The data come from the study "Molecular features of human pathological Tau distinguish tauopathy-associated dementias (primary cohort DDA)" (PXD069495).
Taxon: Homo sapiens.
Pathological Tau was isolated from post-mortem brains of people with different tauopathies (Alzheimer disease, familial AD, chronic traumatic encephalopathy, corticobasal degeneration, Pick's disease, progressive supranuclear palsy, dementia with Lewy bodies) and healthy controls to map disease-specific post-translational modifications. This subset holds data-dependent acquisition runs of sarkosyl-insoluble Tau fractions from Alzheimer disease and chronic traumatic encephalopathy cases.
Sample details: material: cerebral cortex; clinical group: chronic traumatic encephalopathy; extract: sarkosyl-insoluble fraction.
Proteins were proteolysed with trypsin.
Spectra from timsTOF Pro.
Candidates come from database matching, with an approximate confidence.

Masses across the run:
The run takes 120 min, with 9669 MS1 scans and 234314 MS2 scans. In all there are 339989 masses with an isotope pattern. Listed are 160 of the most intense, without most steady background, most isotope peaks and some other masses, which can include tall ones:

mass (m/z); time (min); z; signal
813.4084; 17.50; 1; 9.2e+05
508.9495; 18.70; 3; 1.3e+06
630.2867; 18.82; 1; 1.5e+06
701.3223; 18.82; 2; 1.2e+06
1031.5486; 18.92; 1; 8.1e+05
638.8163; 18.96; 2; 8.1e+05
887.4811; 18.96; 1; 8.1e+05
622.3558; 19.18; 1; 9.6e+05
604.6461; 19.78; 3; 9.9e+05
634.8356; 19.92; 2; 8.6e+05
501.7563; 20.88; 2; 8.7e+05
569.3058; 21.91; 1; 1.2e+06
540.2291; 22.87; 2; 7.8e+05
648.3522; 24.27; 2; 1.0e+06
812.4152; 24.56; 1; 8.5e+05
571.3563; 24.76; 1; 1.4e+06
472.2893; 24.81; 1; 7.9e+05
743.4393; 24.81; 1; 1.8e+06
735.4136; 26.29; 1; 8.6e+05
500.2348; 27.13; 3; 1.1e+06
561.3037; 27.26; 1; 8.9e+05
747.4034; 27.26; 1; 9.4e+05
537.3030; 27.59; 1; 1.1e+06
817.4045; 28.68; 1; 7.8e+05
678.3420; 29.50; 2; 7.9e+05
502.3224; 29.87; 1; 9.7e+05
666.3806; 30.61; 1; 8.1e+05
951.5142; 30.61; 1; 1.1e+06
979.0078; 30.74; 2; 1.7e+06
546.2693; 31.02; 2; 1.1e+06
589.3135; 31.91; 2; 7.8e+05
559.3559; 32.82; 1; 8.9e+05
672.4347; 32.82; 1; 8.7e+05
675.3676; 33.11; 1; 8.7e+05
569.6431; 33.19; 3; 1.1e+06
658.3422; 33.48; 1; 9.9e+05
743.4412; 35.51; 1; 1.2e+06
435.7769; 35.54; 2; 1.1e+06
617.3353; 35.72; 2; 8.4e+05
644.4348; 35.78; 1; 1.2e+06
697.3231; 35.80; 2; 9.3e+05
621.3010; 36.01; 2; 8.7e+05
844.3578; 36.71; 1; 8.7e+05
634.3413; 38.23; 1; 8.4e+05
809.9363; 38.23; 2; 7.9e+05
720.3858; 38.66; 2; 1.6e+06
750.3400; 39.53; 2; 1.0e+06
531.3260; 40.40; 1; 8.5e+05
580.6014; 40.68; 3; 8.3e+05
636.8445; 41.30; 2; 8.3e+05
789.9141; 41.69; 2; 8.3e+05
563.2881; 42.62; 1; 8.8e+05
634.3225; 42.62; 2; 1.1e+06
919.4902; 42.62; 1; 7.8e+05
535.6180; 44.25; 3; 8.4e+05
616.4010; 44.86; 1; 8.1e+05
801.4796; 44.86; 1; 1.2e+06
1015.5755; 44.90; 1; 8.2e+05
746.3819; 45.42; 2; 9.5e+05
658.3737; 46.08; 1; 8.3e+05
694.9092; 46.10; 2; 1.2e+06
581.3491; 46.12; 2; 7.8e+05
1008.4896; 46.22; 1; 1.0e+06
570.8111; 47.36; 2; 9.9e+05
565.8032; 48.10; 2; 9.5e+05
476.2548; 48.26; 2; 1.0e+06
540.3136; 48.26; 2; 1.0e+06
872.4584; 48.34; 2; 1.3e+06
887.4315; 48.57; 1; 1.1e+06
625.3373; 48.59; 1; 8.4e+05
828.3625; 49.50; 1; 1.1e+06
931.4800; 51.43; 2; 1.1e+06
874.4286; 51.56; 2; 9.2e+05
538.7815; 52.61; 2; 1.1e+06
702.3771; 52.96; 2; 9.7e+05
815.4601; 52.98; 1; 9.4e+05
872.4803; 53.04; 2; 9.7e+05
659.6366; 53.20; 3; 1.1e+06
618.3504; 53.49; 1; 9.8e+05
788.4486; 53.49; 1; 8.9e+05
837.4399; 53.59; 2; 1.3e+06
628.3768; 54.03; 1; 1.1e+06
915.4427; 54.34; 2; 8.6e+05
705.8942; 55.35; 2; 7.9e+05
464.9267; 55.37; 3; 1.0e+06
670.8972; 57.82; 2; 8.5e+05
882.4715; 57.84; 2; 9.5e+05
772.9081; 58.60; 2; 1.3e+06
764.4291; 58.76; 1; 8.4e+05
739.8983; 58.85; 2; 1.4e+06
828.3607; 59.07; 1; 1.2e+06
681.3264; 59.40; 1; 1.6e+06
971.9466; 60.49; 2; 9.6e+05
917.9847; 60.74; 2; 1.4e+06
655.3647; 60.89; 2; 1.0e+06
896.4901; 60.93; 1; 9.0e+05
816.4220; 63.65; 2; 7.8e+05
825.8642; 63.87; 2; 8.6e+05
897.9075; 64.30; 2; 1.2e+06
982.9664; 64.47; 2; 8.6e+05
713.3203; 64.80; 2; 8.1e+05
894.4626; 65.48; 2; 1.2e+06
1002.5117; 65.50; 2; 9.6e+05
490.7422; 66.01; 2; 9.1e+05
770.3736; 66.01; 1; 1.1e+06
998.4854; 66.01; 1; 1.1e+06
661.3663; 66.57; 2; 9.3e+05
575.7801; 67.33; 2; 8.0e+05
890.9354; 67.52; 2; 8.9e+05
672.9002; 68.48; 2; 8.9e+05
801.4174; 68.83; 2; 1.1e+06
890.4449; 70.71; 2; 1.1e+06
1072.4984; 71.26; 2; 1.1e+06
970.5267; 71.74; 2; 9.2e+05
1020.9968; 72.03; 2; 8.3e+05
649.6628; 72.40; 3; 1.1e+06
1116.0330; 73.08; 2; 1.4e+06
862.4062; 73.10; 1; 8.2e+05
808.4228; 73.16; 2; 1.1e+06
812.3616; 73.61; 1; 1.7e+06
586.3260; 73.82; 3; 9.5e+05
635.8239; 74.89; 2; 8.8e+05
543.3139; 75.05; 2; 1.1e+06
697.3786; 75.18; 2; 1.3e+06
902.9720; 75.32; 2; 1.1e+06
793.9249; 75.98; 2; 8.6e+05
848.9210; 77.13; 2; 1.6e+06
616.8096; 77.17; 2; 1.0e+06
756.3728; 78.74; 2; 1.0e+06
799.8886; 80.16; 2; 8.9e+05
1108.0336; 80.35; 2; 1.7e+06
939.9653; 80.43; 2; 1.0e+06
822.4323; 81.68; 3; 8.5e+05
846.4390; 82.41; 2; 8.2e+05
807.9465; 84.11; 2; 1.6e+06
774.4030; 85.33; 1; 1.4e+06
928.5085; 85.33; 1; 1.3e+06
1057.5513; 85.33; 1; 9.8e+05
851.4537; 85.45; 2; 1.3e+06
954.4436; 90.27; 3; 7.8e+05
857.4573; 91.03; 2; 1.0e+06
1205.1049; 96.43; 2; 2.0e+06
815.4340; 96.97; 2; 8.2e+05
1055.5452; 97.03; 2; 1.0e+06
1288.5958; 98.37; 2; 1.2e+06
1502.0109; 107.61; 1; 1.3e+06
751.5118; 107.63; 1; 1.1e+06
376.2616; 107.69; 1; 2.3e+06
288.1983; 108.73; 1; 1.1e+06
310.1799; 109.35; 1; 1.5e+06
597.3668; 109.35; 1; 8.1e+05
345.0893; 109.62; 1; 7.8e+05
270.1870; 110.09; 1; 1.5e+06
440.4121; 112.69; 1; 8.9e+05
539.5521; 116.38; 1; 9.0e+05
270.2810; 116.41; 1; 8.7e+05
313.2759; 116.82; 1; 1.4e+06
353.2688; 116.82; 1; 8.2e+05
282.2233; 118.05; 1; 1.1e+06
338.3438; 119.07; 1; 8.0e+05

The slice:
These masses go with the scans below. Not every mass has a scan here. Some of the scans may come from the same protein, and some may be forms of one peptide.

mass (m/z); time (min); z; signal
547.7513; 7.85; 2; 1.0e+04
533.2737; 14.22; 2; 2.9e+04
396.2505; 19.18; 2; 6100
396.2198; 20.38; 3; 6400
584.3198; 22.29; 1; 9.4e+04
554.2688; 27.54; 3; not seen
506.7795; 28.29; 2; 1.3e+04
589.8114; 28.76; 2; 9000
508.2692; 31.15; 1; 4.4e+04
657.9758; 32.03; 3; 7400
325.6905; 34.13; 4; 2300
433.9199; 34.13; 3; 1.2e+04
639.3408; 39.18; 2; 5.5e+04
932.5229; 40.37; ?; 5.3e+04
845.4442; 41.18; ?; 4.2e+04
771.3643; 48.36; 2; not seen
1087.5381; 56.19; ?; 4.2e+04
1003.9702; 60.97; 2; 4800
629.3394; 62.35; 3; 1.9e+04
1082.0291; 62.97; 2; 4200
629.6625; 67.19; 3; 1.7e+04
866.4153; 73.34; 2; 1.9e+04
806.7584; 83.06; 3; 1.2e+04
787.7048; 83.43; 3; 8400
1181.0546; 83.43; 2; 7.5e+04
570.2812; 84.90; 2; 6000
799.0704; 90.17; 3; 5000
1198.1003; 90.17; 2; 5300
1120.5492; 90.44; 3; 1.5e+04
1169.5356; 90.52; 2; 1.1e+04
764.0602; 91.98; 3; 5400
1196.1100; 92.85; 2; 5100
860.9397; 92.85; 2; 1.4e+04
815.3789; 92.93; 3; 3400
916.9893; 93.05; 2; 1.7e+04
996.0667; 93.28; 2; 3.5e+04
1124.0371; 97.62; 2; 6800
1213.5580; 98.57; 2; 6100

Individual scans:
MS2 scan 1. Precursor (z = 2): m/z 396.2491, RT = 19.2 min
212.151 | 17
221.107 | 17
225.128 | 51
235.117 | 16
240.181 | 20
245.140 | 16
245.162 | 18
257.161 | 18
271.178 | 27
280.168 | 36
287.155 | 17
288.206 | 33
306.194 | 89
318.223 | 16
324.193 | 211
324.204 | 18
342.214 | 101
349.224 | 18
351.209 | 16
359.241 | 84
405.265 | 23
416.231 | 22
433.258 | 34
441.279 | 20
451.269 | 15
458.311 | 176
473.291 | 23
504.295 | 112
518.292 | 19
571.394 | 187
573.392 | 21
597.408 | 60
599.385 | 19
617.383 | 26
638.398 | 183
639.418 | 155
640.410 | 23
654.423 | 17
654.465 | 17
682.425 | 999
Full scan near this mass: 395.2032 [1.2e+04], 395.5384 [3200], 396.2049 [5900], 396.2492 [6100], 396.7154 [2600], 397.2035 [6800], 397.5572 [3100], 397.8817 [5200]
Peaks accounted for: 571.394 -> y5, 458.311 -> y4, 504.295 -> b5, 342.214 -> y3-NH3, 306.194 -> a3, 359.241 -> y3, 433.258 -> b4, 288.206 -> y2, 271.178 -> y2-NH3, 617.383 -> b6, 405.265 -> a4, 441.279 -> y4-NH3, 221.107 -> b2, 654.423 -> y6
Peptide: HT(-h2o)LVALR [very likely, 90%]

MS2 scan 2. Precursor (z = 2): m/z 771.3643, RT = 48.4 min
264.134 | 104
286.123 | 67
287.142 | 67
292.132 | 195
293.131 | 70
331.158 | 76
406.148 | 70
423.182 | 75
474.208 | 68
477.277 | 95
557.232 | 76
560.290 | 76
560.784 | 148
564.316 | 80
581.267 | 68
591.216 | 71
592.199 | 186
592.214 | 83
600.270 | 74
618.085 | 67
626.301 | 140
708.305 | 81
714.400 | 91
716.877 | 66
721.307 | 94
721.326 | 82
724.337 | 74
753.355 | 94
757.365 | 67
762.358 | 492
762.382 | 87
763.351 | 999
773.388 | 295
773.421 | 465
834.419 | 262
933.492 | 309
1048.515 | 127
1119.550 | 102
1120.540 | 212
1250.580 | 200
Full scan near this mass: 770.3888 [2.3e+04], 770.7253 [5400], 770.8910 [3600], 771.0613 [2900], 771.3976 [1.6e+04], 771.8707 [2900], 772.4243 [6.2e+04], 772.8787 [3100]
Peaks accounted for: 762.358 -> precursor-H2O²⁺, 933.492 -> y8, 834.419 -> y7, 1250.580 -> y11, 292.132 -> b2, 1048.515 -> y9, 264.134 -> a2, 1119.550 -> y10, 592.214 -> b5-NH3, 721.326 -> y6, 708.305 -> b6, 560.290 -> y10²⁺, 591.216 -> b5-H2O, 406.148 -> b3-NH3
Peptide: QYMADVLEDSKDK [near certain, 99%]

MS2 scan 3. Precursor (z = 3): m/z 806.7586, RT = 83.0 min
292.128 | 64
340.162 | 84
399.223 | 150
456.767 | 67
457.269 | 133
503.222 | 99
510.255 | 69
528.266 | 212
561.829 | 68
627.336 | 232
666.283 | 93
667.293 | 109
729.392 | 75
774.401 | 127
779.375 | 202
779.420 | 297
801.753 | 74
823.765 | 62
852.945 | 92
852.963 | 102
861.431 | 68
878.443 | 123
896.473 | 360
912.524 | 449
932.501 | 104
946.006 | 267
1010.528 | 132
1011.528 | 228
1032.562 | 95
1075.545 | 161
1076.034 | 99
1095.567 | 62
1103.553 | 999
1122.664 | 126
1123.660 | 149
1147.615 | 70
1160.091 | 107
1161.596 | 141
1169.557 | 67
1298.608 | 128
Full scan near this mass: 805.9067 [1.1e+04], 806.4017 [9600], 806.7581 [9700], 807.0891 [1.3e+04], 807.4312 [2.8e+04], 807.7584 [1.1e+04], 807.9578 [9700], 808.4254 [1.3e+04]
Peaks accounted for: 1103.553 -> y20²⁺, 896.473 -> y16²⁺, 779.420 -> y14²⁺, 946.006 -> y17²⁺, 627.336 -> b6, 528.266 -> b5, 399.223 -> b4, 1010.528 -> y18²⁺, 1160.091 -> y21²⁺, 852.945 -> y15²⁺, 510.255 -> b5-H2O, 861.431 -> b8
Peptide: VLGEEVSFPLTGC(pam)LGQVVEDKK [very likely, 90%]

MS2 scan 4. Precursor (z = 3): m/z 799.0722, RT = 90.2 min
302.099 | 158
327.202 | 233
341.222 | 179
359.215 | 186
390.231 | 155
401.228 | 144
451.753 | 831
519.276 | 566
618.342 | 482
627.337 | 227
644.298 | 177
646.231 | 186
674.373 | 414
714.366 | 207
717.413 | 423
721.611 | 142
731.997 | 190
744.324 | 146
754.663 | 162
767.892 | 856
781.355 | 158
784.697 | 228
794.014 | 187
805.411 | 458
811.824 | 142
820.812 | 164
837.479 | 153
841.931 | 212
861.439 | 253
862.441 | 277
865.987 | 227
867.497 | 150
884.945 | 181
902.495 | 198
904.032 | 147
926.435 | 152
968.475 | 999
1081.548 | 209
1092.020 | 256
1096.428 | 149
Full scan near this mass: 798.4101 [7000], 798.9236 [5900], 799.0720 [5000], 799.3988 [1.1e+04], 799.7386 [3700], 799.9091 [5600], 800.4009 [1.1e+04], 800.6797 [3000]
Peaks accounted for: 767.892 -> y14²⁺, 451.753 -> y8²⁺, 519.276 -> y4, 618.342 -> y5, 717.413 -> y6, 862.441 -> b8 13C, 1092.020 -> y20²⁺, 861.439 -> b8, 327.202 -> int(QVV), 627.337 -> b6, 714.366 -> b7, 902.495 -> y8, 359.215 -> y6²⁺, 884.945 -> y16²⁺, 390.231 -> y3
Peptide: VLGEEVSFPLTGC(triox)LGQVVEDKK [long shot, 35%]; else another sequence or form [likely, 65%]

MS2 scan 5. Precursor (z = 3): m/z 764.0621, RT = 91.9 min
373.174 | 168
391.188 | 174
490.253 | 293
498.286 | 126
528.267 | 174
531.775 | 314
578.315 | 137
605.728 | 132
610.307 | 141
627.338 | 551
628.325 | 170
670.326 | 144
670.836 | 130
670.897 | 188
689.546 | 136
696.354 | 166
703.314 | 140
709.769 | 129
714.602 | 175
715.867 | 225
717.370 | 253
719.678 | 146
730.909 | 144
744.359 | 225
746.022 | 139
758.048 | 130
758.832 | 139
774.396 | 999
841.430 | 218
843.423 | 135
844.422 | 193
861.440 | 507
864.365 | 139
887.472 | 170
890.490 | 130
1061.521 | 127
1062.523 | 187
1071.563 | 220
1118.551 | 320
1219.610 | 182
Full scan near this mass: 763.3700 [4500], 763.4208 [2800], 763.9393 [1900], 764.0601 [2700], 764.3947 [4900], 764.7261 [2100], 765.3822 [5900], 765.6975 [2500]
Relative to scan 3, the neutral mass is about 128.09 Da lighter. Shared peaks include that scan's b5, b6 and b8.
Peaks accounted for: 774.396 -> y7, 627.338 -> b6, 861.440 -> b8, 1118.551 -> y10, 490.253 -> y4, 717.370 -> y6, 1071.563 -> b10, 1219.610 -> y11, 391.188 -> y3, 528.267 -> b5, 887.472 -> y8, 373.174 -> y3-H2O, 696.354 -> b7-H2O, 610.307 -> y11²⁺, 843.423 -> b8-H2O, 758.048 -> precursor-H2O³⁺, 1061.521 -> y9
Peptide: VLGEEVSFPLTGC(pam)LGQVVEDK [near certain, 99%]

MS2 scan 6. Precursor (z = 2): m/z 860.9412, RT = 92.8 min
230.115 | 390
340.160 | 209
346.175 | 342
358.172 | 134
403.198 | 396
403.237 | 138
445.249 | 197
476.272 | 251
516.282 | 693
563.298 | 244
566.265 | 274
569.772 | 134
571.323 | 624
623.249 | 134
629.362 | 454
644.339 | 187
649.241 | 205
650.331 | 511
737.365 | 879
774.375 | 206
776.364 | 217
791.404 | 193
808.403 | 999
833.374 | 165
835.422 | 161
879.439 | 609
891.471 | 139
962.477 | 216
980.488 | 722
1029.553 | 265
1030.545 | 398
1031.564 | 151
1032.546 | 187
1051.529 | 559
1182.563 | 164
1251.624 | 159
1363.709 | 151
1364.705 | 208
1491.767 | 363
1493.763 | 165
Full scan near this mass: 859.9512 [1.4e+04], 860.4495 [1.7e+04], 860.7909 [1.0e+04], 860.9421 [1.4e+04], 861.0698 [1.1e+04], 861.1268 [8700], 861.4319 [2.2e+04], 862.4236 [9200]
Peaks accounted for: 230.115 -> y2, 1491.767 -> b13, 340.160 -> y3-H2O, 1364.705 -> b12 13C, 774.375 -> b7-NH3, 791.404 -> b7, 644.339 -> b6, 1363.709 -> b12, 358.172 -> y3
Peptide: YGLPVNFQAM(ox)LLQPN [likely, 80%]; else another sequence or form [long shot, 20%]

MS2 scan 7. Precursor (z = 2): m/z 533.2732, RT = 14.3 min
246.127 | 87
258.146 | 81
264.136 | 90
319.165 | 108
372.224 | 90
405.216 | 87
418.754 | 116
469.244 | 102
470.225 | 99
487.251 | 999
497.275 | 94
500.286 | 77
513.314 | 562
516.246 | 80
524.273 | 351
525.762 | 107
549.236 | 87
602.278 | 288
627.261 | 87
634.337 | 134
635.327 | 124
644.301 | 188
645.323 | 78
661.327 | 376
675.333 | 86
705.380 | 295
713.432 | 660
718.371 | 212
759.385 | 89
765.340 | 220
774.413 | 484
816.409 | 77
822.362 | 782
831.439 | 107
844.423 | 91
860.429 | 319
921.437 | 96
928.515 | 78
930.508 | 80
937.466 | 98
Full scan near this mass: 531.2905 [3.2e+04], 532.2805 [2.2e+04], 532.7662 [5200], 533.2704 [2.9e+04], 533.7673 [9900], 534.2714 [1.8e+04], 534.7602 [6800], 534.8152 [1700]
Peaks accounted for: 774.413 -> y6, 661.327 -> b5, 524.273 -> precursor-H2O²⁺, 644.301 -> b5-NH3, 469.244 -> y7²⁺, 937.466 -> y7, 264.136 -> a2, 405.216 -> b3, 516.246 -> b4-NH3
Peptide: QYLQQETR [near certain, 98%]

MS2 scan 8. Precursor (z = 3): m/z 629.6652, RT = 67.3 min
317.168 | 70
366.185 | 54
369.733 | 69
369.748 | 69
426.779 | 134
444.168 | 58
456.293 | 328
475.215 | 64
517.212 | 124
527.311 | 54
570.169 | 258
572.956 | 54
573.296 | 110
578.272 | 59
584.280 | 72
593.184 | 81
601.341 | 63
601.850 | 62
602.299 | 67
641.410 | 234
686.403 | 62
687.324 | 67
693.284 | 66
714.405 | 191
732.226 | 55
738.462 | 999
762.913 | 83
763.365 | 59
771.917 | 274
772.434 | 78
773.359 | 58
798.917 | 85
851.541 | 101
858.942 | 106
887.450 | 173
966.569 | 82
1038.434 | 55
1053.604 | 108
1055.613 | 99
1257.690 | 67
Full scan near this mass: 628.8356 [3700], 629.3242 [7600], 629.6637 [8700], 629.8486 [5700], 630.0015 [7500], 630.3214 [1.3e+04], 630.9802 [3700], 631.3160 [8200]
Peaks accounted for: 738.462 -> y7, 456.293 -> y4, 771.917 -> y15²⁺, 641.410 -> y6, 714.405 -> y14²⁺, 887.450 -> y17²⁺, 517.212 -> b5, 1053.604 -> y10, 858.942 -> y16²⁺, 851.541 -> y8, 762.913 -> y15-H2O²⁺, 966.569 -> y9, 317.168 -> a3, 369.733 -> y7²⁺, 1257.690 -> y12, 527.311 -> y10²⁺
Peptide: LGC(pam)N(deam)GLGFSDLPGKPLAR [near certain, 99%]

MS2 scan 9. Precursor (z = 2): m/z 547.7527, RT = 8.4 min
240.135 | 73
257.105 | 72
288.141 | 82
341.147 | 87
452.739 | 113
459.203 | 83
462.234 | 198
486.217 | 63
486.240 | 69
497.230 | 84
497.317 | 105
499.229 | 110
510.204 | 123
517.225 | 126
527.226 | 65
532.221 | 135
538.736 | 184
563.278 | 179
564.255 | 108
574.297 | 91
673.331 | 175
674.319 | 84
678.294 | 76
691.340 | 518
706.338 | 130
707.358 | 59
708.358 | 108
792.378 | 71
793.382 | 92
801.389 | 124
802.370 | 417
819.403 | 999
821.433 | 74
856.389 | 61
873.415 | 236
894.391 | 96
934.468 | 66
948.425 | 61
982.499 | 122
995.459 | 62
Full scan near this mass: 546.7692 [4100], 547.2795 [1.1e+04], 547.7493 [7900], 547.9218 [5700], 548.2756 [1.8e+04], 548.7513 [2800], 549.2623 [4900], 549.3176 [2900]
Peaks accounted for: 819.403 -> y6, 691.340 -> y5, 802.370 -> y6-NH3, 462.234 -> y3, 538.736 -> precursor-H2O²⁺, 563.278 -> y4, 673.331 -> y5-H2O, 532.221 -> b4, 801.389 -> y6-H2O, 674.319 -> y5-NH3, 497.230 -> y7²⁺
Peptide: TC(pam)QQTWEK [near certain, 99%]

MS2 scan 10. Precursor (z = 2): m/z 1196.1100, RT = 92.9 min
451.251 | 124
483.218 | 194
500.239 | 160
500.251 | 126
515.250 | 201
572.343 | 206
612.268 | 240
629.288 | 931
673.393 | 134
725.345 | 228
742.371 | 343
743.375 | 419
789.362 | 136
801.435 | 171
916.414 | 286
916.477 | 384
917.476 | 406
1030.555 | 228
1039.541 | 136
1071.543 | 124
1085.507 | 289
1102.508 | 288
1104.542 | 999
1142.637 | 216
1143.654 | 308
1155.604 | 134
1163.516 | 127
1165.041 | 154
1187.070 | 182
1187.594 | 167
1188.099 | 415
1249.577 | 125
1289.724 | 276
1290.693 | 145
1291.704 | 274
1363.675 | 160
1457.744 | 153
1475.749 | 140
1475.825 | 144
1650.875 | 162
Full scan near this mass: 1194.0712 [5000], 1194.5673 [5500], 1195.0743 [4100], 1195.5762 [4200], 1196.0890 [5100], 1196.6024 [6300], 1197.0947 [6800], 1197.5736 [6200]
Peaks accounted for: 629.288 -> b6, 1188.099 -> precursor-NH3²⁺ 13C, 917.476 -> y8 13C, 916.477 -> y8, 742.371 -> b7, 1085.507 -> b10-NH3, 1102.508 -> b10, 916.414 -> b8, 1289.724 -> y11, 612.268 -> b6-NH3, 725.345 -> b7-NH3, 1142.637 -> y10, 483.218 -> b5-NH3, 801.435 -> y7, 1187.594 -> precursor-NH3²⁺, 1457.744 -> b13-H2O, 1475.825 -> y13, 1475.749 -> b13, 673.393 -> y6, 500.251 -> b5, 1249.577 -> b11
Peptide: NLSNAEIC(pam)SVFLLDQNELVAK [very likely, 90%]

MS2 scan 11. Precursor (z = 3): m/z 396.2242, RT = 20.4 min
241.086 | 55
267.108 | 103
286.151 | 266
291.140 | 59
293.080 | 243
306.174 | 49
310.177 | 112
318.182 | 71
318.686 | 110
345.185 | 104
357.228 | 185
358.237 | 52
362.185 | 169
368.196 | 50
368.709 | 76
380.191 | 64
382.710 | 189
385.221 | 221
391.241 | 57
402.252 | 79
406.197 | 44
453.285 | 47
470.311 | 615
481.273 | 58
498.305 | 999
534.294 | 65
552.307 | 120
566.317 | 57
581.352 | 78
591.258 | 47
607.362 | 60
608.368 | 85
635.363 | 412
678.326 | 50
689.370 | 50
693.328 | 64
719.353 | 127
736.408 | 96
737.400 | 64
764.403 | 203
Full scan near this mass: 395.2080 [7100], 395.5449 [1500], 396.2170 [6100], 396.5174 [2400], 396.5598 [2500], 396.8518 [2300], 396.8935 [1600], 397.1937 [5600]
Peaks accounted for: 498.305 -> b4, 470.311 -> a4, 635.363 -> b5, 286.151 -> b2, 385.221 -> b3, 764.403 -> b6, 382.710 -> b6²⁺, 357.228 -> a3, 362.185 -> int(LHE-H2O), 552.307 -> y4, 310.177 -> y2, 345.185 -> y5²⁺, 267.108 -> int(HE), 736.408 -> a6, 318.182 -> b5²⁺, 534.294 -> y4-H2O, 380.191 -> int(LHE), 481.273 -> b4-NH3, 368.196 -> b3-NH3, 689.370 -> y5, 406.197 -> int(ELY)
Peptide: REVLHELYK [near certain, 99%]

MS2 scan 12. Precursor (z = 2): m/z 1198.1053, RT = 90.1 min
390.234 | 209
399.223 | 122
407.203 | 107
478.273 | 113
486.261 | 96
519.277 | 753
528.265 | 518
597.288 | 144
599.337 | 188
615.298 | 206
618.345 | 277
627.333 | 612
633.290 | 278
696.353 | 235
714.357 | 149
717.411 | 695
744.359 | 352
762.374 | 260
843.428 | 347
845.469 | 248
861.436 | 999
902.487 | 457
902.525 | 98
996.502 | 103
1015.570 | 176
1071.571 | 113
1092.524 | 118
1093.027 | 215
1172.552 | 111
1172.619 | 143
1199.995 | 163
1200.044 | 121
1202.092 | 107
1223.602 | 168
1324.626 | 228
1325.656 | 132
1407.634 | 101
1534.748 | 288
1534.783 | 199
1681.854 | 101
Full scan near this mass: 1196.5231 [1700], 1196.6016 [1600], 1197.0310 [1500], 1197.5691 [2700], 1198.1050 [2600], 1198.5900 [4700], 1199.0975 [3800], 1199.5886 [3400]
Relative to scan 3, this peptide measures about 23.06 Da lighter. Shared peaks include that scan's b4, b5, b6 and b8.
Peaks accounted for: 861.436 -> b8, 519.277 -> y4, 717.411 -> y6, 627.333 -> b6, 528.265 -> b5, 902.487 -> y8, 843.428 -> b8-H2O, 633.290 -> int(PLTGC(triox)L), 618.345 -> y5, 845.469 -> y7, 696.353 -> b7-H2O, 1324.626 -> y12, 390.234 -> y3, 1534.783 -> y14, 599.337 -> a6, 1015.570 -> y9, 1223.602 -> y11, 714.357 -> b7, 1172.619 -> b11, 399.223 -> b4, 1071.571 -> b10, 1681.854 -> y15
Peptide: VLGEEVSFPLTGC(triox)LGQVVEDKK [very likely, 85%]; else another sequence or form [long shot, 15%]

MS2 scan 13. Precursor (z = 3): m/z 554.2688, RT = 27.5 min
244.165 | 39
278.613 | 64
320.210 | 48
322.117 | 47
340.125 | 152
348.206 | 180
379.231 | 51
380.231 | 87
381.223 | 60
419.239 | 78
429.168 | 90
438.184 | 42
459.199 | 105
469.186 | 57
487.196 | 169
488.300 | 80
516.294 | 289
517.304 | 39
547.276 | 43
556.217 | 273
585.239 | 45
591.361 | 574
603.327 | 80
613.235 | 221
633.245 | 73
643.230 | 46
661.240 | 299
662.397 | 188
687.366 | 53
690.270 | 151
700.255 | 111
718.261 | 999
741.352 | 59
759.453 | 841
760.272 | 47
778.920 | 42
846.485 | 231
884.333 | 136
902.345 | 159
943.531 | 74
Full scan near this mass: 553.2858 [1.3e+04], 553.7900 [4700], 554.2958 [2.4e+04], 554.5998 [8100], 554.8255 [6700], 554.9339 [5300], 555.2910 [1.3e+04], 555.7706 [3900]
Peaks accounted for: 718.261 -> b6, 759.453 -> y7, 591.361 -> y5, 661.240 -> b5, 516.294 -> int(PAPLH), 846.485 -> y8, 662.397 -> y6, 348.206 -> int(PLH), 487.196 -> b4, 902.345 -> b8, 340.125 -> b3, 690.270 -> a6, 884.333 -> b8-H2O, 700.255 -> b6-H2O, 459.199 -> a4, 380.231 -> y7²⁺, 419.239 -> int(APLH), 943.531 -> y9, 633.245 -> a5, 381.223 -> y3, 469.186 -> b4-H2O, 379.231 -> int(PAPL), 322.117 -> b3-H2O, 643.230 -> b5-H2O, 244.165 -> y2
Peptide: HSDFC(pam)GPSPAPLHPK [near certain, 99%]

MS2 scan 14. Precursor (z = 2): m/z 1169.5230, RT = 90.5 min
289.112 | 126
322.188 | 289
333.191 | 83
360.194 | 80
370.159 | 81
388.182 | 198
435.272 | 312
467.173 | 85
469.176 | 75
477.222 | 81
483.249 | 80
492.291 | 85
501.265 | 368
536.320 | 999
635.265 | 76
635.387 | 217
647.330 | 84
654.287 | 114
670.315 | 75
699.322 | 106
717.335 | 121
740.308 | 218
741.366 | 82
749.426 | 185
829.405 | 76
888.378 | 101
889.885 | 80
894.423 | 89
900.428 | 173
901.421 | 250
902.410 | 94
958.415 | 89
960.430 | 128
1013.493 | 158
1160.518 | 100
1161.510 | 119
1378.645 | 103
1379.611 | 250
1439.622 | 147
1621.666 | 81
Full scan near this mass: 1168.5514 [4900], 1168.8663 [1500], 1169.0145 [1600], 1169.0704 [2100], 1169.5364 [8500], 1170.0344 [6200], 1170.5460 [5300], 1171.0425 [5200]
Peaks accounted for: 536.320 -> y4, 501.265 -> b5, 435.272 -> y3, 322.188 -> y2, 635.387 -> y5, 388.182 -> b4, 749.426 -> y6, 900.428 -> y7, 1013.493 -> y8, 960.430 -> b9, 289.112 -> b3, 717.335 -> b7, 699.322 -> b7-H2O, 1378.645 -> y11, 1160.518 -> precursor-H2O²⁺, 483.249 -> b5-H2O
Peptide: SSNVLSEDQDSYLC(triox)NVTLFR [very likely, 90%]

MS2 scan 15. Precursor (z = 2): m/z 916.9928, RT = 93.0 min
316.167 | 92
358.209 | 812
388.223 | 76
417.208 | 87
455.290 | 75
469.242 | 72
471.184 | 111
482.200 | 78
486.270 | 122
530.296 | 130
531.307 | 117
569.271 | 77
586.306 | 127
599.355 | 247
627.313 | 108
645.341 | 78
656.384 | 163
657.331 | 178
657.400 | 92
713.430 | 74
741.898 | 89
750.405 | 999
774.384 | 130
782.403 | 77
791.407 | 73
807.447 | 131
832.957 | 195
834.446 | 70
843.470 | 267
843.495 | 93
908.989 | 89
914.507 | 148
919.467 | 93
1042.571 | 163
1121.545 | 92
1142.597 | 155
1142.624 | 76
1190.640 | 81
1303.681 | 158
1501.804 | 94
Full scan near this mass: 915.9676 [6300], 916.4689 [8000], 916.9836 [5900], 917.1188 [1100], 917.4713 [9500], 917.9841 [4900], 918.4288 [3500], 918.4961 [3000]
Peaks accounted for: 750.405 -> y13²⁺, 358.209 -> y3, 843.470 -> y7, 599.355 -> y5, 657.331 -> int(PVNFQA), 1042.571 -> y9, 1303.681 -> y11, 914.507 -> y8, 774.384 -> b7-NH3, 530.296 -> b5, 486.270 -> y4, 627.313 -> b6-NH3, 919.467 -> b8, 316.167 -> b3-H2O, 1121.545 -> b10, 741.898 -> y13-NH3²⁺, 791.407 -> b7, 469.242 -> y4-NH3
Peptide: YGLPVNFQAMLLQPNK [near certain, 99%]

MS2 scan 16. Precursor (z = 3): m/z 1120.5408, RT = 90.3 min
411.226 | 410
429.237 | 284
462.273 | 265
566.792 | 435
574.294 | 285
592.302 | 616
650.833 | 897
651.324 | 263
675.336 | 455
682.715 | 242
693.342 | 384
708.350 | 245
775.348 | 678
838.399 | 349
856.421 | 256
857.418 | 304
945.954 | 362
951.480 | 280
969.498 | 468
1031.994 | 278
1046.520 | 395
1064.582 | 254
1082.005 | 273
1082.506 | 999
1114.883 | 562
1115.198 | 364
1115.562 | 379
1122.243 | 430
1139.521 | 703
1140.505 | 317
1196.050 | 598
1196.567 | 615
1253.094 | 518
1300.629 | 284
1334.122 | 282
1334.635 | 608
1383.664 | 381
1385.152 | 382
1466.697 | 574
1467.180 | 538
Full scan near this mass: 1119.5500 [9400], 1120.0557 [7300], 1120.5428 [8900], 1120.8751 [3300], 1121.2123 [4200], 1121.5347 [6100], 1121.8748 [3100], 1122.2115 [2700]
Peaks accounted for: 1139.521 -> y20²⁺, 775.348 -> y13²⁺, 592.302 -> b5, 1334.635 -> y23²⁺ 13C, 1196.050 -> y21²⁺, 1114.883 -> precursor-NH3³⁺, 969.498 -> b8, 675.336 -> b6-H2O, 411.226 -> b4-H2O, 693.342 -> b6, 1383.664 -> b12, 838.399 -> b7-H2O, 574.294 -> b5-H2O, 429.237 -> b4, 1334.122 -> y23²⁺, 951.480 -> b8-H2O, 1082.005 -> y19²⁺, 856.421 -> b7, 1064.582 -> b9-H2O
Peptide: VETVYTYLLDGESQLVC(pam)EDPPHELPQEGK [very likely, 90%]

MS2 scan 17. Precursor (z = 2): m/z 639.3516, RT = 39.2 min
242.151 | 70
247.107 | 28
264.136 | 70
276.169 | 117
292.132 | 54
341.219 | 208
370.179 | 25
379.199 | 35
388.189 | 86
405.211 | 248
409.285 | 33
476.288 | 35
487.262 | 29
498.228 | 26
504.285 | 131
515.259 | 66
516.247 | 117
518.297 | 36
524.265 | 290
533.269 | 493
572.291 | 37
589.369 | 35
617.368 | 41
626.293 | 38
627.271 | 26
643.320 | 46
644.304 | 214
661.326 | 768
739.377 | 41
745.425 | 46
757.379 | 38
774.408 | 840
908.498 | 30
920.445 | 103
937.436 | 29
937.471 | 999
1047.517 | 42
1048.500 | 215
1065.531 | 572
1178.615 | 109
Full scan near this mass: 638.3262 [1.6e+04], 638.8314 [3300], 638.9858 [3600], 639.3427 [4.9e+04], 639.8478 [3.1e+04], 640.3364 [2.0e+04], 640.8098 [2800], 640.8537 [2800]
Compared with scan 7, the neutral mass is about 212.16 Da heavier. Recurring here: that scan's y6 and y7. Moved by the same mass: that scan's b3 to 617.368 (b5 here).
Peaks accounted for: 937.471 -> y7, 774.408 -> y6, 661.326 -> y5, 1065.531 -> y8, 533.269 -> y4, 524.265 -> y8-H2O²⁺, 405.211 -> y3, 1048.500 -> y8-NH3, 644.304 -> y5-NH3, 341.219 -> b3, 504.285 -> b4, 276.169 -> y2, 516.247 -> y4-NH3, 1178.615 -> y9, 920.445 -> y7-NH3, 388.189 -> y3-NH3, 242.151 -> int(LQ), 264.136 -> int(QY-CO), 515.259 -> y4-H2O, 292.132 -> int(QY), 745.425 -> b6, 643.320 -> y5-H2O, 1047.517 -> y8-H2O, 617.368 -> b5, 757.379 -> y6-NH3, 518.297 -> int(LQYL), 476.288 -> a4, 379.199 -> y6-NH3²⁺, 589.369 -> a5, 487.262 -> b4-NH3
Peptide: VLQYLQQETR [near certain, 99%]

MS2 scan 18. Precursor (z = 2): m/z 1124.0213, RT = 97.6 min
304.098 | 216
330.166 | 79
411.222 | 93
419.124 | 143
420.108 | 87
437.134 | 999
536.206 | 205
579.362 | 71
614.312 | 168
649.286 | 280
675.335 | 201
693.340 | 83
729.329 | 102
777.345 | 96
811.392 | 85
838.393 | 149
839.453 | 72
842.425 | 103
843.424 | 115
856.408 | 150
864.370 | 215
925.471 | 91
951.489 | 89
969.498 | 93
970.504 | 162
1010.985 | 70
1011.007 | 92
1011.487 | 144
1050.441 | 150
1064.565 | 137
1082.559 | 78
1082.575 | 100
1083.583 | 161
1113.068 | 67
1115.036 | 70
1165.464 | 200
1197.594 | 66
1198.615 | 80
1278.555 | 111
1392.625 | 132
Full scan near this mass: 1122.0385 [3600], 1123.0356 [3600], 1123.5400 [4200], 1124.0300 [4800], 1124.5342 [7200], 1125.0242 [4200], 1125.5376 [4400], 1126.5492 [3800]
Relative to scan 16, the neutral mass is about 1112.57 Da lighter. The peaks in common include scan 16's b6, b7 and b8.
Peaks accounted for: 437.134 -> y3, 649.286 -> y5, 304.098 -> int(C(pam)E), 864.370 -> y7, 536.206 -> y4, 675.335 -> b6-H2O, 1165.464 -> y10, 1050.441 -> y9, 856.408 -> b7, 838.393 -> b7-H2O, 419.124 -> y3-H2O, 1064.565 -> b9-H2O, 1278.555 -> y11, 1082.575 -> b9, 777.345 -> y6, 411.222 -> b4-H2O, 969.498 -> b8, 951.489 -> b8-H2O, 693.340 -> b6, 330.166 -> b3, 1197.594 -> b10
Peptide: VETVYTYLLDGESQLVC(pam)ED [near certain, 99%]

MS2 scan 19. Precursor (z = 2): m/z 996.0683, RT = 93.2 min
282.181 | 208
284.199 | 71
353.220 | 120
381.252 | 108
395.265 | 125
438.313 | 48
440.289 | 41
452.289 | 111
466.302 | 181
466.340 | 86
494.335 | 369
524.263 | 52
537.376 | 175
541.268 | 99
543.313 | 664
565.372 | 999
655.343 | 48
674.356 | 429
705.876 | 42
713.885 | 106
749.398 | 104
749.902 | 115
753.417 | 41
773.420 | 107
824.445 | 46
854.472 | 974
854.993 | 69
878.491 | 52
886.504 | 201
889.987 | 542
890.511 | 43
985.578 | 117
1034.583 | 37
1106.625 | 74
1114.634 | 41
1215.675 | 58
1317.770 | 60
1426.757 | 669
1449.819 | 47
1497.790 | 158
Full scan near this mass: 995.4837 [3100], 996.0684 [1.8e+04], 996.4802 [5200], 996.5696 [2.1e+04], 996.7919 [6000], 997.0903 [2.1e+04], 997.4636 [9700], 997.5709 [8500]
Peaks accounted for: 565.372 -> b6, 854.472 -> y16²⁺, 1426.757 -> y13, 543.313 -> y5, 889.987 -> y17²⁺, 674.356 -> y6, 494.335 -> b5, 282.181 -> int(APL), 886.504 -> y8, 537.376 -> a6, 1497.790 -> y14, 353.220 -> int(APLA), 985.578 -> y9, 749.902 -> y14²⁺ 13C, 381.252 -> b4, 773.420 -> y7, 713.885 -> y13²⁺, 749.398 -> y14²⁺, 466.340 -> a5, 284.199 -> b3, 1317.770 -> b13, 878.491 -> b9, 440.289 -> int(QVLV)
Peptide: LVAPLAPDTQVLVMPLADK [near certain, 99%]

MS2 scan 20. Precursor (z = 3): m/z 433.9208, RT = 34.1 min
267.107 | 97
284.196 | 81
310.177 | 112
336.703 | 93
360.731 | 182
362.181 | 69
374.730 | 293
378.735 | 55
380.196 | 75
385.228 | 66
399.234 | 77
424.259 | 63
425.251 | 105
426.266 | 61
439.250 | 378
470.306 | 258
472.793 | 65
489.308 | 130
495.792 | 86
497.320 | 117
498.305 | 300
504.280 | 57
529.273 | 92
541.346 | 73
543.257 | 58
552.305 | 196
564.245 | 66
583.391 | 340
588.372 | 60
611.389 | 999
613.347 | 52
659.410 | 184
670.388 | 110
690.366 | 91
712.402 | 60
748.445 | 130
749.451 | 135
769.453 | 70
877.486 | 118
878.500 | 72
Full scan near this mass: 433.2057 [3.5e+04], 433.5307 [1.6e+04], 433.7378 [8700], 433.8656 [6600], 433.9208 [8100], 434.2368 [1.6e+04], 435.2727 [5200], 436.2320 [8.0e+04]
Compared with scan 11, this peptide measures about 113.09 Da heavier. Shared peaks include scan 11's y2 and y4. Moved by the same mass, divided by the ion's charge: scan 11's b2 to 399.234 (b3 here), b3 to 498.305 (b4 here), b4 to 611.389 (b5 here), b5 to 748.445 (b6 here), b5²⁺ to 374.730 (b6²⁺ here).
Peaks accounted for: 611.389 -> b5, 439.250 -> b7²⁺, 583.391 -> a5, 498.305 -> b4, 374.730 -> b6²⁺, 470.306 -> a4, 552.305 -> y4, 748.445 -> b6, 877.486 -> b7, 310.177 -> y2, 267.107 -> int(HE), 495.792 -> b8²⁺, 399.234 -> b3, 380.196 -> int(LHE), 362.181 -> int(LHE-H2O), 543.257 -> int(HELY)
Peptide: LREVLHELYK [near certain, 99%]

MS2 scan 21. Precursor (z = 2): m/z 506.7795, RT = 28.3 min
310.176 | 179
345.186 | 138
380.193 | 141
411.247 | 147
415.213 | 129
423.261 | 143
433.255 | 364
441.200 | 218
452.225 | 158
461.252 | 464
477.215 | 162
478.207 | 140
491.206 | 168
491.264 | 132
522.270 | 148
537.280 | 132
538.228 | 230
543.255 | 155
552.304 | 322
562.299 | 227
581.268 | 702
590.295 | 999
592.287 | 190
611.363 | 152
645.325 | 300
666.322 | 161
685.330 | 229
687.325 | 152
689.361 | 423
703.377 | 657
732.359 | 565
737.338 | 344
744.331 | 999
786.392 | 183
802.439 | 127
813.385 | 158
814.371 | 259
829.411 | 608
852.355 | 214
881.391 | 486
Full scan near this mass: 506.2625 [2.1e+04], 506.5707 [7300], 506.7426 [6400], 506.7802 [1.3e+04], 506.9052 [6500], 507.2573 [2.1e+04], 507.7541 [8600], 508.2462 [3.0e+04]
Relative to scan 11, this peptide measures about 174.11 Da lighter. Shared peaks include that scan's y2, y4, y5 and y5²⁺. Moved by the same mass: scan 11's b5 to 461.252 (b4 here), b6 to 590.295 (b5 here).
Peaks accounted for: 590.295 -> b5, 703.377 -> b6, 461.252 -> b4, 689.361 -> y5, 433.255 -> a4, 552.304 -> y4, 562.299 -> a5, 310.176 -> y2, 543.255 -> int(HELY), 423.261 -> y3, 380.193 -> int(LHE), 345.186 -> y5²⁺, 802.439 -> y6
Peptide: (pyro)-EVLHELYK [toss-up, 55%]; else another sequence or form [toss-up, 45%]

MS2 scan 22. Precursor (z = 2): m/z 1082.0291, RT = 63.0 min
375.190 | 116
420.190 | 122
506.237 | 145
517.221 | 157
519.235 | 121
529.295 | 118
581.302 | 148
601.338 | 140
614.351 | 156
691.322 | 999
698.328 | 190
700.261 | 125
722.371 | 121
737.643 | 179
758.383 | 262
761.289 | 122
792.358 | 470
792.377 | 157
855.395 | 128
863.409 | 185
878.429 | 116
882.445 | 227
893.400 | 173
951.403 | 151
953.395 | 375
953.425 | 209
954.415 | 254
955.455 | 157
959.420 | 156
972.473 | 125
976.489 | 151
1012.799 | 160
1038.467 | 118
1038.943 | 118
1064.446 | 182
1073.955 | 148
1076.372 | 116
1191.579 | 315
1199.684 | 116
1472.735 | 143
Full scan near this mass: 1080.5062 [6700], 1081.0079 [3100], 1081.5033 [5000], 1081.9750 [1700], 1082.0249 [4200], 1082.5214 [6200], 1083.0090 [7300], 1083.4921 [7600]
Peaks accounted for: 691.322 -> y6, 792.358 -> y7, 1191.579 -> y12, 758.383 -> b6, 863.409 -> y8, 955.455 -> b8-NH3, 976.489 -> y9, 1472.735 -> b14, 855.395 -> b7-H2O, 972.473 -> b8
Peptide: IQC(pam)TLQDVGSALATPC(pam)SSAR [very likely, 90%]

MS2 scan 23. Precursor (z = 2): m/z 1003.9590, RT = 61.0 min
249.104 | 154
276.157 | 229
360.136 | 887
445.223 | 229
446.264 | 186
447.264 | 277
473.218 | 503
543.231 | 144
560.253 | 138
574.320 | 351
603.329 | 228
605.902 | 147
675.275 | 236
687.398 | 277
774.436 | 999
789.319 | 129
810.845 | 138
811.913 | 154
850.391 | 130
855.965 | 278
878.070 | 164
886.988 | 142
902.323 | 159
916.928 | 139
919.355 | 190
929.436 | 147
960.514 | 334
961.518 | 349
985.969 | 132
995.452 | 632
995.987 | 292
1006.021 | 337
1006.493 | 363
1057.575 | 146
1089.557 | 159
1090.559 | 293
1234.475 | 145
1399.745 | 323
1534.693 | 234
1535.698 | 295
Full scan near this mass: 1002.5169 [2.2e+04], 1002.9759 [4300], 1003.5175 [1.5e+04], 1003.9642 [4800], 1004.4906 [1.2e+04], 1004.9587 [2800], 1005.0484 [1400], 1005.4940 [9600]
Peaks accounted for: 774.436 -> y7, 360.136 -> b3, 995.452 -> precursor-NH3²⁺, 473.218 -> b4, 574.320 -> y5, 961.518 -> y8 13C, 960.514 -> y8, 1535.698 -> y13 13C, 687.398 -> y6, 675.275 -> b6, 1534.693 -> y13, 276.157 -> y2, 445.223 -> a4, 446.264 -> y4, 1089.557 -> y9, 543.231 -> b5-NH3, 916.928 -> y16²⁺, 560.253 -> b5, 789.319 -> b7
Peptide: C(pam)GQLSDNEEWSLQAVEK [near certain, 99%]

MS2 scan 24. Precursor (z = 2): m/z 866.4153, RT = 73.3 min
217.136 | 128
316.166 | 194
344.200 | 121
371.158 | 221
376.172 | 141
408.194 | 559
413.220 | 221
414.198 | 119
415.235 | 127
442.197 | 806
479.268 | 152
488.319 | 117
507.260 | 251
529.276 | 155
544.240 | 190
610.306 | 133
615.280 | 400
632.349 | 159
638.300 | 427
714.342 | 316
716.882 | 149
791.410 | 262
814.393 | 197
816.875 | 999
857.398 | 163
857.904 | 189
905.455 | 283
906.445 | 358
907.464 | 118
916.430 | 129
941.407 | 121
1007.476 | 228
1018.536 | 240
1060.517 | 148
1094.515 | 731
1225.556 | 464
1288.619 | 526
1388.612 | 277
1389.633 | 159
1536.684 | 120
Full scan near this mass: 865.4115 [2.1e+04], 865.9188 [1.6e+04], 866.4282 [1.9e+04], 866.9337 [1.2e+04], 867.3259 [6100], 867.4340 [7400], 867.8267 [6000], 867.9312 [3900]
Peaks accounted for: 816.875 -> y13²⁺, 1094.515 -> y9, 408.194 -> int(PFY), 1225.556 -> y10, 638.300 -> b5, 1388.612 -> y11, 791.410 -> y6, 507.260 -> b4, 1007.476 -> y8, 857.904 -> precursor-NH3²⁺, 857.398 -> precursor-H2O²⁺, 479.268 -> a4, 610.306 -> a5, 344.200 -> b3, 941.407 -> b8, 488.319 -> y4
Peptide: VPFYMSTDC(pam)ESILR [near certain, 99%]

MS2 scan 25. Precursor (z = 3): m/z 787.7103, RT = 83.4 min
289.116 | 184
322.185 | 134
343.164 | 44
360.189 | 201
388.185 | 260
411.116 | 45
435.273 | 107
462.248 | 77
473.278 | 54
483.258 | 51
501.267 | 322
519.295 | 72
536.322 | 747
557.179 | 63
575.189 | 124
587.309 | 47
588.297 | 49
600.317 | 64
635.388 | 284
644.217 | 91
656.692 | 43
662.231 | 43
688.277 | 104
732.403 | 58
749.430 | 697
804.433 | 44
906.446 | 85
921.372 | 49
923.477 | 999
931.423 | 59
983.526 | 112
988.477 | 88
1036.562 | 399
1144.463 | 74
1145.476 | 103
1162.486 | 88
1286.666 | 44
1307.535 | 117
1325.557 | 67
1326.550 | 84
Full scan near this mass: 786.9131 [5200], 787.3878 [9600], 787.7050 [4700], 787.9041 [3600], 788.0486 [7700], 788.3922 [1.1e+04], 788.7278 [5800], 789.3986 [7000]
Compared with scan 14, this peptide measures about 23.08 Da heavier. Recurring here: that scan's b3, b4, b5, y2, y3, y4, y5 and y6. Moved by the same mass: that scan's y8 to 1036.562.
Peaks accounted for: 923.477 -> y7, 536.322 -> y4, 749.430 -> y6, 1036.562 -> y8, 501.267 -> b5, 635.388 -> y5, 388.185 -> b4, 360.189 -> a4, 289.116 -> b3, 322.185 -> y2, 1307.535 -> b12-H2O, 435.273 -> y3, 1145.476 -> b11-NH3, 1162.486 -> b11, 906.446 -> y7-NH3, 1326.550 -> b12 13C, 462.248 -> y7²⁺, 1144.463 -> b11-H2O, 519.295 -> y4-NH3, 1325.557 -> b12, 600.317 -> y9²⁺, 732.403 -> y6-NH3, 483.258 -> b5-H2O, 588.297 -> b6, 1286.666 -> y10
Peptide: SSNVLSEDQDSYLC(pam)NVTLFR [near certain, 99%]

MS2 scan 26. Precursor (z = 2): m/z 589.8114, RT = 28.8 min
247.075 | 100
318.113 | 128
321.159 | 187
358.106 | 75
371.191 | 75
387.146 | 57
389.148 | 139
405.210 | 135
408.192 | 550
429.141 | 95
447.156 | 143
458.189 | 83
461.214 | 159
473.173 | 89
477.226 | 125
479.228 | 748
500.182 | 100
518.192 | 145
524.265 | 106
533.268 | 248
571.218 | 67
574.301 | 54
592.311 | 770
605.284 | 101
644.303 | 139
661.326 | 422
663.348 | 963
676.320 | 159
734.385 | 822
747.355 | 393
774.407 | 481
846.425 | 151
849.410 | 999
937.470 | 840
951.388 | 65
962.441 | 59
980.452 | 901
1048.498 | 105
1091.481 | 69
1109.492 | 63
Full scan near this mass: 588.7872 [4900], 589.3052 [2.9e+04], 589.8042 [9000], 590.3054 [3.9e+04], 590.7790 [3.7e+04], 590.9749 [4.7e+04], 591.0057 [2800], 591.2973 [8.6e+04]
Relative to scan 17, this peptide measures about 99.08 Da lighter. The peaks in common include that scan's y4, y5 and y7. Moved by the same mass: that scan's b4 to 405.210 (b3 here).
Peaks accounted for: 937.470 -> y7, 774.407 -> b6, 661.326 -> y5, 533.268 -> y4, 644.303 -> y5-NH3, 405.210 -> b3, 524.265 -> y8-H2O²⁺, 1048.498 -> y8-NH3
Peptide: LQYLQQETR [near certain, 99%]

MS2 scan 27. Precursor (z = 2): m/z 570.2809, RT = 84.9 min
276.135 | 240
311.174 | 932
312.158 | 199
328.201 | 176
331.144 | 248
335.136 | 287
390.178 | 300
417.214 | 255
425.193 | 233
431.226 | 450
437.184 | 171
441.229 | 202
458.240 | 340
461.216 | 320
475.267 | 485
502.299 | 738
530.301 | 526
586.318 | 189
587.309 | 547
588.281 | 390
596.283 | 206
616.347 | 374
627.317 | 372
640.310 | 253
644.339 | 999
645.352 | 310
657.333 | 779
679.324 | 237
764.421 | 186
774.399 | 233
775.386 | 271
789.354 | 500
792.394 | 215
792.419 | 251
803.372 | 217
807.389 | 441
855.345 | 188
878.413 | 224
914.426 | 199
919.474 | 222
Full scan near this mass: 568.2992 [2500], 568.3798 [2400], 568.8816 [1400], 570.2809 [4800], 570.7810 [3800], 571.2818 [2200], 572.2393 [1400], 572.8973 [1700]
Peaks accounted for: 644.339 -> b6, 657.333 -> int(PVNFQA), 502.299 -> a5, 530.301 -> b5, 789.354 -> y7-NH3, 431.226 -> b4, 616.347 -> a6, 627.317 -> b6-NH3, 458.240 -> int(PVNF), 461.216 -> int(NFQA), 390.178 -> int(NFQ), 331.144 -> y3-H2O, 919.474 -> b8
Peptide: YGLPVNFQAM [toss-up, 45%]; else another sequence or form [toss-up, 55%]

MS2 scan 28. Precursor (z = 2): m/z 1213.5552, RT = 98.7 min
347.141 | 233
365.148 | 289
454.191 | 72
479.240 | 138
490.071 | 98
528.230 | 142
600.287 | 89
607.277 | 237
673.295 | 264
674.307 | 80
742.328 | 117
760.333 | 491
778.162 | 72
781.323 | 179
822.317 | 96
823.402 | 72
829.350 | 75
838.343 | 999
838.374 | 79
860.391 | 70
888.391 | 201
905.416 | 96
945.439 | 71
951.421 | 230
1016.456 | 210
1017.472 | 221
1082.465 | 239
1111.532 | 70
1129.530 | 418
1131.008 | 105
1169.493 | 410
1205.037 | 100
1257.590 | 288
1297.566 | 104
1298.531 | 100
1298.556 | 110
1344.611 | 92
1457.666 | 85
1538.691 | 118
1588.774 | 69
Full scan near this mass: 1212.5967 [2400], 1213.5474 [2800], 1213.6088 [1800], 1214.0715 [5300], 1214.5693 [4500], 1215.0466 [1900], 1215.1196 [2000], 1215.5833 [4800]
Peaks accounted for: 838.343 -> y7, 760.333 -> b7, 1129.530 -> b10, 1169.493 -> y10, 365.148 -> y3, 1257.590 -> b11, 1082.465 -> y9, 607.277 -> y5, 951.421 -> y8, 1016.456 -> b9, 888.391 -> b8, 781.323 -> y6, 528.230 -> b5-H2O, 1538.691 -> y13, 742.328 -> b7-H2O, 1297.566 -> y11, 1205.037 -> precursor-NH3²⁺, 1344.611 -> b12, 1457.666 -> b13-H2O, 1111.532 -> b10-H2O, 860.391 -> a8, 1588.774 -> b14
Peptide: DLTSEDVQQLQSMLGC(pam)ELQAM(ox) [near certain, 99%]

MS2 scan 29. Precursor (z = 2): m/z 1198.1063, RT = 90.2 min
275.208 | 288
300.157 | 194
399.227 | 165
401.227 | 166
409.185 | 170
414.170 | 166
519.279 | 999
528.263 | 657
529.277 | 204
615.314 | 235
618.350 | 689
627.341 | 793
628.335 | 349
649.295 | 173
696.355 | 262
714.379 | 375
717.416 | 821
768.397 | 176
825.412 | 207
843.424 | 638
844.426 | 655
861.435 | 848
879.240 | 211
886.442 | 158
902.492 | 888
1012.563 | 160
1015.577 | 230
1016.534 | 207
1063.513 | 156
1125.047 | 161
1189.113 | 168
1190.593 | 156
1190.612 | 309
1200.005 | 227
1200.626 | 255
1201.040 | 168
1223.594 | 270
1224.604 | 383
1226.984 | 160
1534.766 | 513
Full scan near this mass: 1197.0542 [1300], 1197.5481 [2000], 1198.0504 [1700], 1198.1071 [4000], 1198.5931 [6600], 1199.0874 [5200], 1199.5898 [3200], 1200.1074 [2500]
The same precursor as scan 12 and at about the same time. Shared peaks include that scan's b8, y4, y5, y6, y8, y9, y11 and y14.
Peaks accounted for: 519.279 -> y4, 902.492 -> y8, 861.435 -> b8, 717.416 -> y6, 627.341 -> b6, 618.350 -> y5, 528.263 -> b5, 844.426 -> b8-H2O 13C, 843.424 -> b8-H2O, 1534.766 -> y14, 1224.604 -> y11 13C, 714.379 -> b7, 275.208 -> y2, 1223.594 -> y11, 696.355 -> b7-H2O, 1015.577 -> y9, 300.157 -> int(LGE), 1189.113 -> precursor-H2O²⁺, 399.227 -> b4, 1125.047 -> b21²⁺, 1063.513 -> y19²⁺
Peptide: VLGEEVSFPLTGC(triox)LGQVVEDKK [very likely, 85%]; else another sequence or form [long shot, 15%]

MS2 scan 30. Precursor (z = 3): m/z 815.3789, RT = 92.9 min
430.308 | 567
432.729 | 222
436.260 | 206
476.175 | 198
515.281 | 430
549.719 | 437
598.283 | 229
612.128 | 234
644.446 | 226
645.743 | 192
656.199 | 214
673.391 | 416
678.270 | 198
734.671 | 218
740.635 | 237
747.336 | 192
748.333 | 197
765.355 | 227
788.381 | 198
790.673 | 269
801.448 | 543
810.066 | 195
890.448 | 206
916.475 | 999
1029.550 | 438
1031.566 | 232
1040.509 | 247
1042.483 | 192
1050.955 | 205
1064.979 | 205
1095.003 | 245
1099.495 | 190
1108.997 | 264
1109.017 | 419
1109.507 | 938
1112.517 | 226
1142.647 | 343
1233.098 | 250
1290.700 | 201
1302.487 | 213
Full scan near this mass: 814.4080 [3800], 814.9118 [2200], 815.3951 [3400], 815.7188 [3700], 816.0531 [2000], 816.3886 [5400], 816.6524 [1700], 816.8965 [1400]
Peaks accounted for: 916.475 -> y8, 430.308 -> y4, 801.448 -> y7, 1029.550 -> y9, 515.281 -> y9²⁺, 1109.017 -> y19²⁺, 673.391 -> y6, 1142.647 -> y10, 1302.487 -> b11
Peptide: NLSNAEIC(pam)SVFLLDQNELVAK with an iron(III) ion in place of three protons (+52.911 Da); the site is not settled [toss-up, 40%]; else another sequence or form [toss-up, 60%]

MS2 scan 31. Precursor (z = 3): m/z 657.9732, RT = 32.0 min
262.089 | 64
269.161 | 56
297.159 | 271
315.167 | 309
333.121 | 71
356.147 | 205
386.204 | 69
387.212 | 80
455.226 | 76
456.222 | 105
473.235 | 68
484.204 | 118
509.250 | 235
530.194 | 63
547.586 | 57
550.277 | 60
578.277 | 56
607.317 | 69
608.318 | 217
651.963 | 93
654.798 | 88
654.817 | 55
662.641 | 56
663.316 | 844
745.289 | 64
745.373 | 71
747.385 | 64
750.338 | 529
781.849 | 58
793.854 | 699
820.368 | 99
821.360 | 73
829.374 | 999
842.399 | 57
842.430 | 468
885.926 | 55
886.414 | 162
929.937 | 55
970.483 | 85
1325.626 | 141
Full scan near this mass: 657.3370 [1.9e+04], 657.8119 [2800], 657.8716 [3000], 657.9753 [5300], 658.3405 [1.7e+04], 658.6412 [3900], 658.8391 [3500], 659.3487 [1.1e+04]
Peaks accounted for: 829.374 -> y14²⁺, 663.316 -> y11²⁺, 793.854 -> y13²⁺, 750.338 -> y12²⁺, 842.430 -> y7, 315.167 -> b3, 297.159 -> b3-H2O, 509.250 -> y4, 608.318 -> y5, 356.147 -> int(PEE), 1325.626 -> y11, 484.204 -> int(PEEQ), 820.368 -> y14-H2O²⁺, 651.963 -> precursor-H2O³⁺, 654.798 -> y11-NH3²⁺, 970.483 -> y8, 455.226 -> b5-H2O, 333.121 -> int(ASC(pam)), 745.373 -> y6, 386.204 -> b4, 473.235 -> b5, 530.194 -> int(C(pam)PEE), 550.277 -> y9²⁺, 885.926 -> y15²⁺
Peptide: NSIASC(pam)PEEQPHVGNYR [near certain, 99%]

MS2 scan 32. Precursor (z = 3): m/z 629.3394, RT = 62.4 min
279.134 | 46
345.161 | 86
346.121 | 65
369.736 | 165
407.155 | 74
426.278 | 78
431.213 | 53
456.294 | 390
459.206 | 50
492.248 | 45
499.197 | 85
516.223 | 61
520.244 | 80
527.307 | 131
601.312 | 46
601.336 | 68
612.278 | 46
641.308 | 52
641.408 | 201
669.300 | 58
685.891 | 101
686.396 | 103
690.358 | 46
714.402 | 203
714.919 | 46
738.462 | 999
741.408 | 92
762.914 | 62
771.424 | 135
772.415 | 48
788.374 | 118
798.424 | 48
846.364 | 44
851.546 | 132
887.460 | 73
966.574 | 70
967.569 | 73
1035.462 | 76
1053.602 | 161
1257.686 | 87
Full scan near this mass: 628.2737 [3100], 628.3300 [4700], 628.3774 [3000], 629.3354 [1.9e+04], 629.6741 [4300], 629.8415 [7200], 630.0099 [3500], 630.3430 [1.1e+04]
Compared with scan 8, this peptide measures about 0.98 Da lighter. Shared peaks include that scan's y7, y7²⁺, y8, y9, y10, y10²⁺, y12 and y14²⁺. Moved by the same mass, divided by the ion's charge: that scan's b5 to 516.223, y15²⁺ to 771.424.
Peaks accounted for: 738.462 -> y7, 456.294 -> y4, 714.402 -> y14²⁺, 641.408 -> y6, 369.736 -> y7²⁺, 1053.602 -> y10, 771.424 -> y15²⁺, 851.546 -> y8, 527.307 -> y10²⁺, 686.396 -> y13²⁺ 13C, 685.891 -> y13²⁺, 1257.686 -> y12, 345.161 -> b3, 499.197 -> b5-NH3, 426.278 -> y8²⁺, 1035.462 -> b10, 407.155 -> int(GFSD), 966.574 -> y9, 762.914 -> y15-NH3²⁺, 516.223 -> b5, 669.300 -> b7-NH3, 459.206 -> b4, 612.278 -> b6-NH3
Peptide: LGC(pam)NGLGFSDLPGKPLAR [near certain, 99%]

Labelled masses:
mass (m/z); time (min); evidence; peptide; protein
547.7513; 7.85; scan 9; TC(pam)QQTWEK; ATP6V1C1
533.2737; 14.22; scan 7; QYLQQETR; PDE2A
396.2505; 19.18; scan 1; HT(-h2o)LVALR; PDE2A
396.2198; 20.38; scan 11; REVLHELYK; ATP6V1C1
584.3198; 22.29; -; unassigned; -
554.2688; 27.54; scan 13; HSDFC(pam)GPSPAPLHPK; MARK4
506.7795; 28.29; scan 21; (pyro)-EVLHELYK (uncertain); ATP6V1C1, if the peptide is right
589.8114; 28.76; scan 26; LQYLQQETR; PDE2A
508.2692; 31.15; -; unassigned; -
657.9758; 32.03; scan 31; NSIASC(pam)PEEQPHVGNYR; MARK4
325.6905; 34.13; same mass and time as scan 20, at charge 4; LREVLHELYK; ATP6V1C1
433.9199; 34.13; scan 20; LREVLHELYK; ATP6V1C1
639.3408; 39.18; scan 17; VLQYLQQETR; PDE2A
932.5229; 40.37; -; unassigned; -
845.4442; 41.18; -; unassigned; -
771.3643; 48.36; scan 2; QYMADVLEDSKDK; ATP6V1C1
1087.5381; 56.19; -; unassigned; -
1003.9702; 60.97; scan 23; C(pam)GQLSDNEEWSLQAVEK; PDE2A
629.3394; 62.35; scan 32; LGC(pam)NGLGFSDLPGKPLAR; PDE2A
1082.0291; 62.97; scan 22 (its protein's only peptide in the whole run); IQC(pam)TLQDVGSALATPC(pam)SSAR; MMAB (rests on one peptide)
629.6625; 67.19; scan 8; LGC(pam)N(deam)GLGFSDLPGKPLAR; PDE2A
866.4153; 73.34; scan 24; VPFYMSTDC(pam)ESILR; MARK4
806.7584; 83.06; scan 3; VLGEEVSFPLTGC(pam)LGQVVEDKK; PDE2A
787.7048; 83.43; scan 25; SSNVLSEDQDSYLC(pam)NVTLFR; ATP6V1C1
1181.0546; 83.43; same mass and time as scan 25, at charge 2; SSNVLSEDQDSYLC(pam)NVTLFR; ATP6V1C1
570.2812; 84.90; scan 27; YGLPVNFQAM (only a guess); ATP6V1C1, if the peptide is right
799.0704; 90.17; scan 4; VLGEEVSFPLTGC(triox)LGQVVEDKK (only a guess); PDE2A, if the peptide is right
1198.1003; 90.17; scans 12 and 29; VLGEEVSFPLTGC(triox)LGQVVEDKK; PDE2A
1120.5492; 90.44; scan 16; VETVYTYLLDGESQLVC(pam)EDPPHELPQEGK; PDE2A
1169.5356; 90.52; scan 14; SSNVLSEDQDSYLC(triox)NVTLFR; ATP6V1C1
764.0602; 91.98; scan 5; VLGEEVSFPLTGC(pam)LGQVVEDK; PDE2A
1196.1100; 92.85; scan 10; NLSNAEIC(pam)SVFLLDQNELVAK; PDE2A
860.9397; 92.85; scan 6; YGLPVNFQAM(ox)LLQPN (uncertain); ATP6V1C1, if the peptide is right
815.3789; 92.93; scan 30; NLSNAEIC(pam)SVFLLDQNELVAK + an iron(III) ion in place of three protons (+52.911 Da) (site open) (only a guess); PDE2A, if the peptide is right
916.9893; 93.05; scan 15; YGLPVNFQAMLLQPNK; ATP6V1C1
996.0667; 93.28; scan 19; LVAPLAPDTQVLVMPLADK; PDE2A
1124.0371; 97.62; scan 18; VETVYTYLLDGESQLVC(pam)ED; PDE2A
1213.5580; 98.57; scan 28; DLTSEDVQQLQSMLGC(pam)ELQAM(ox); PDE2A

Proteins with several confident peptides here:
- Scans 1, 3, 5, 7, 8, 10, 12, 16, 17, 18, 19, 23, 26, 28, 29 and 32: 13 peptides of cGMP-dependent 3',5'-cyclic phosphodiesterase (PDE2A, O00408). These scans cover residues 78-106, 117-153, 166-189, 249-258, 283-304, 310-330 and 423-443 of its 941 residues. Scans 4 and 30 may belong here too.
- Scans 2, 9, 11, 14, 15, 20 and 25: 6 peptides of V-type proton ATPase subunit C 1 (ATP6V1C1, P21283). These scans cover residues 14-21, 74-86, 212-231, 310-325 and 331-340 of its 382 residues. Scans 6, 21 and 27 may belong here too.
- Scans 13, 24 and 31: 3 peptides of MAP/microtubule affinity-regulating kinase 4 (MARK4, Q96L34). These scans cover residues 44-60, 275-288 and 422-436 of its 752 residues.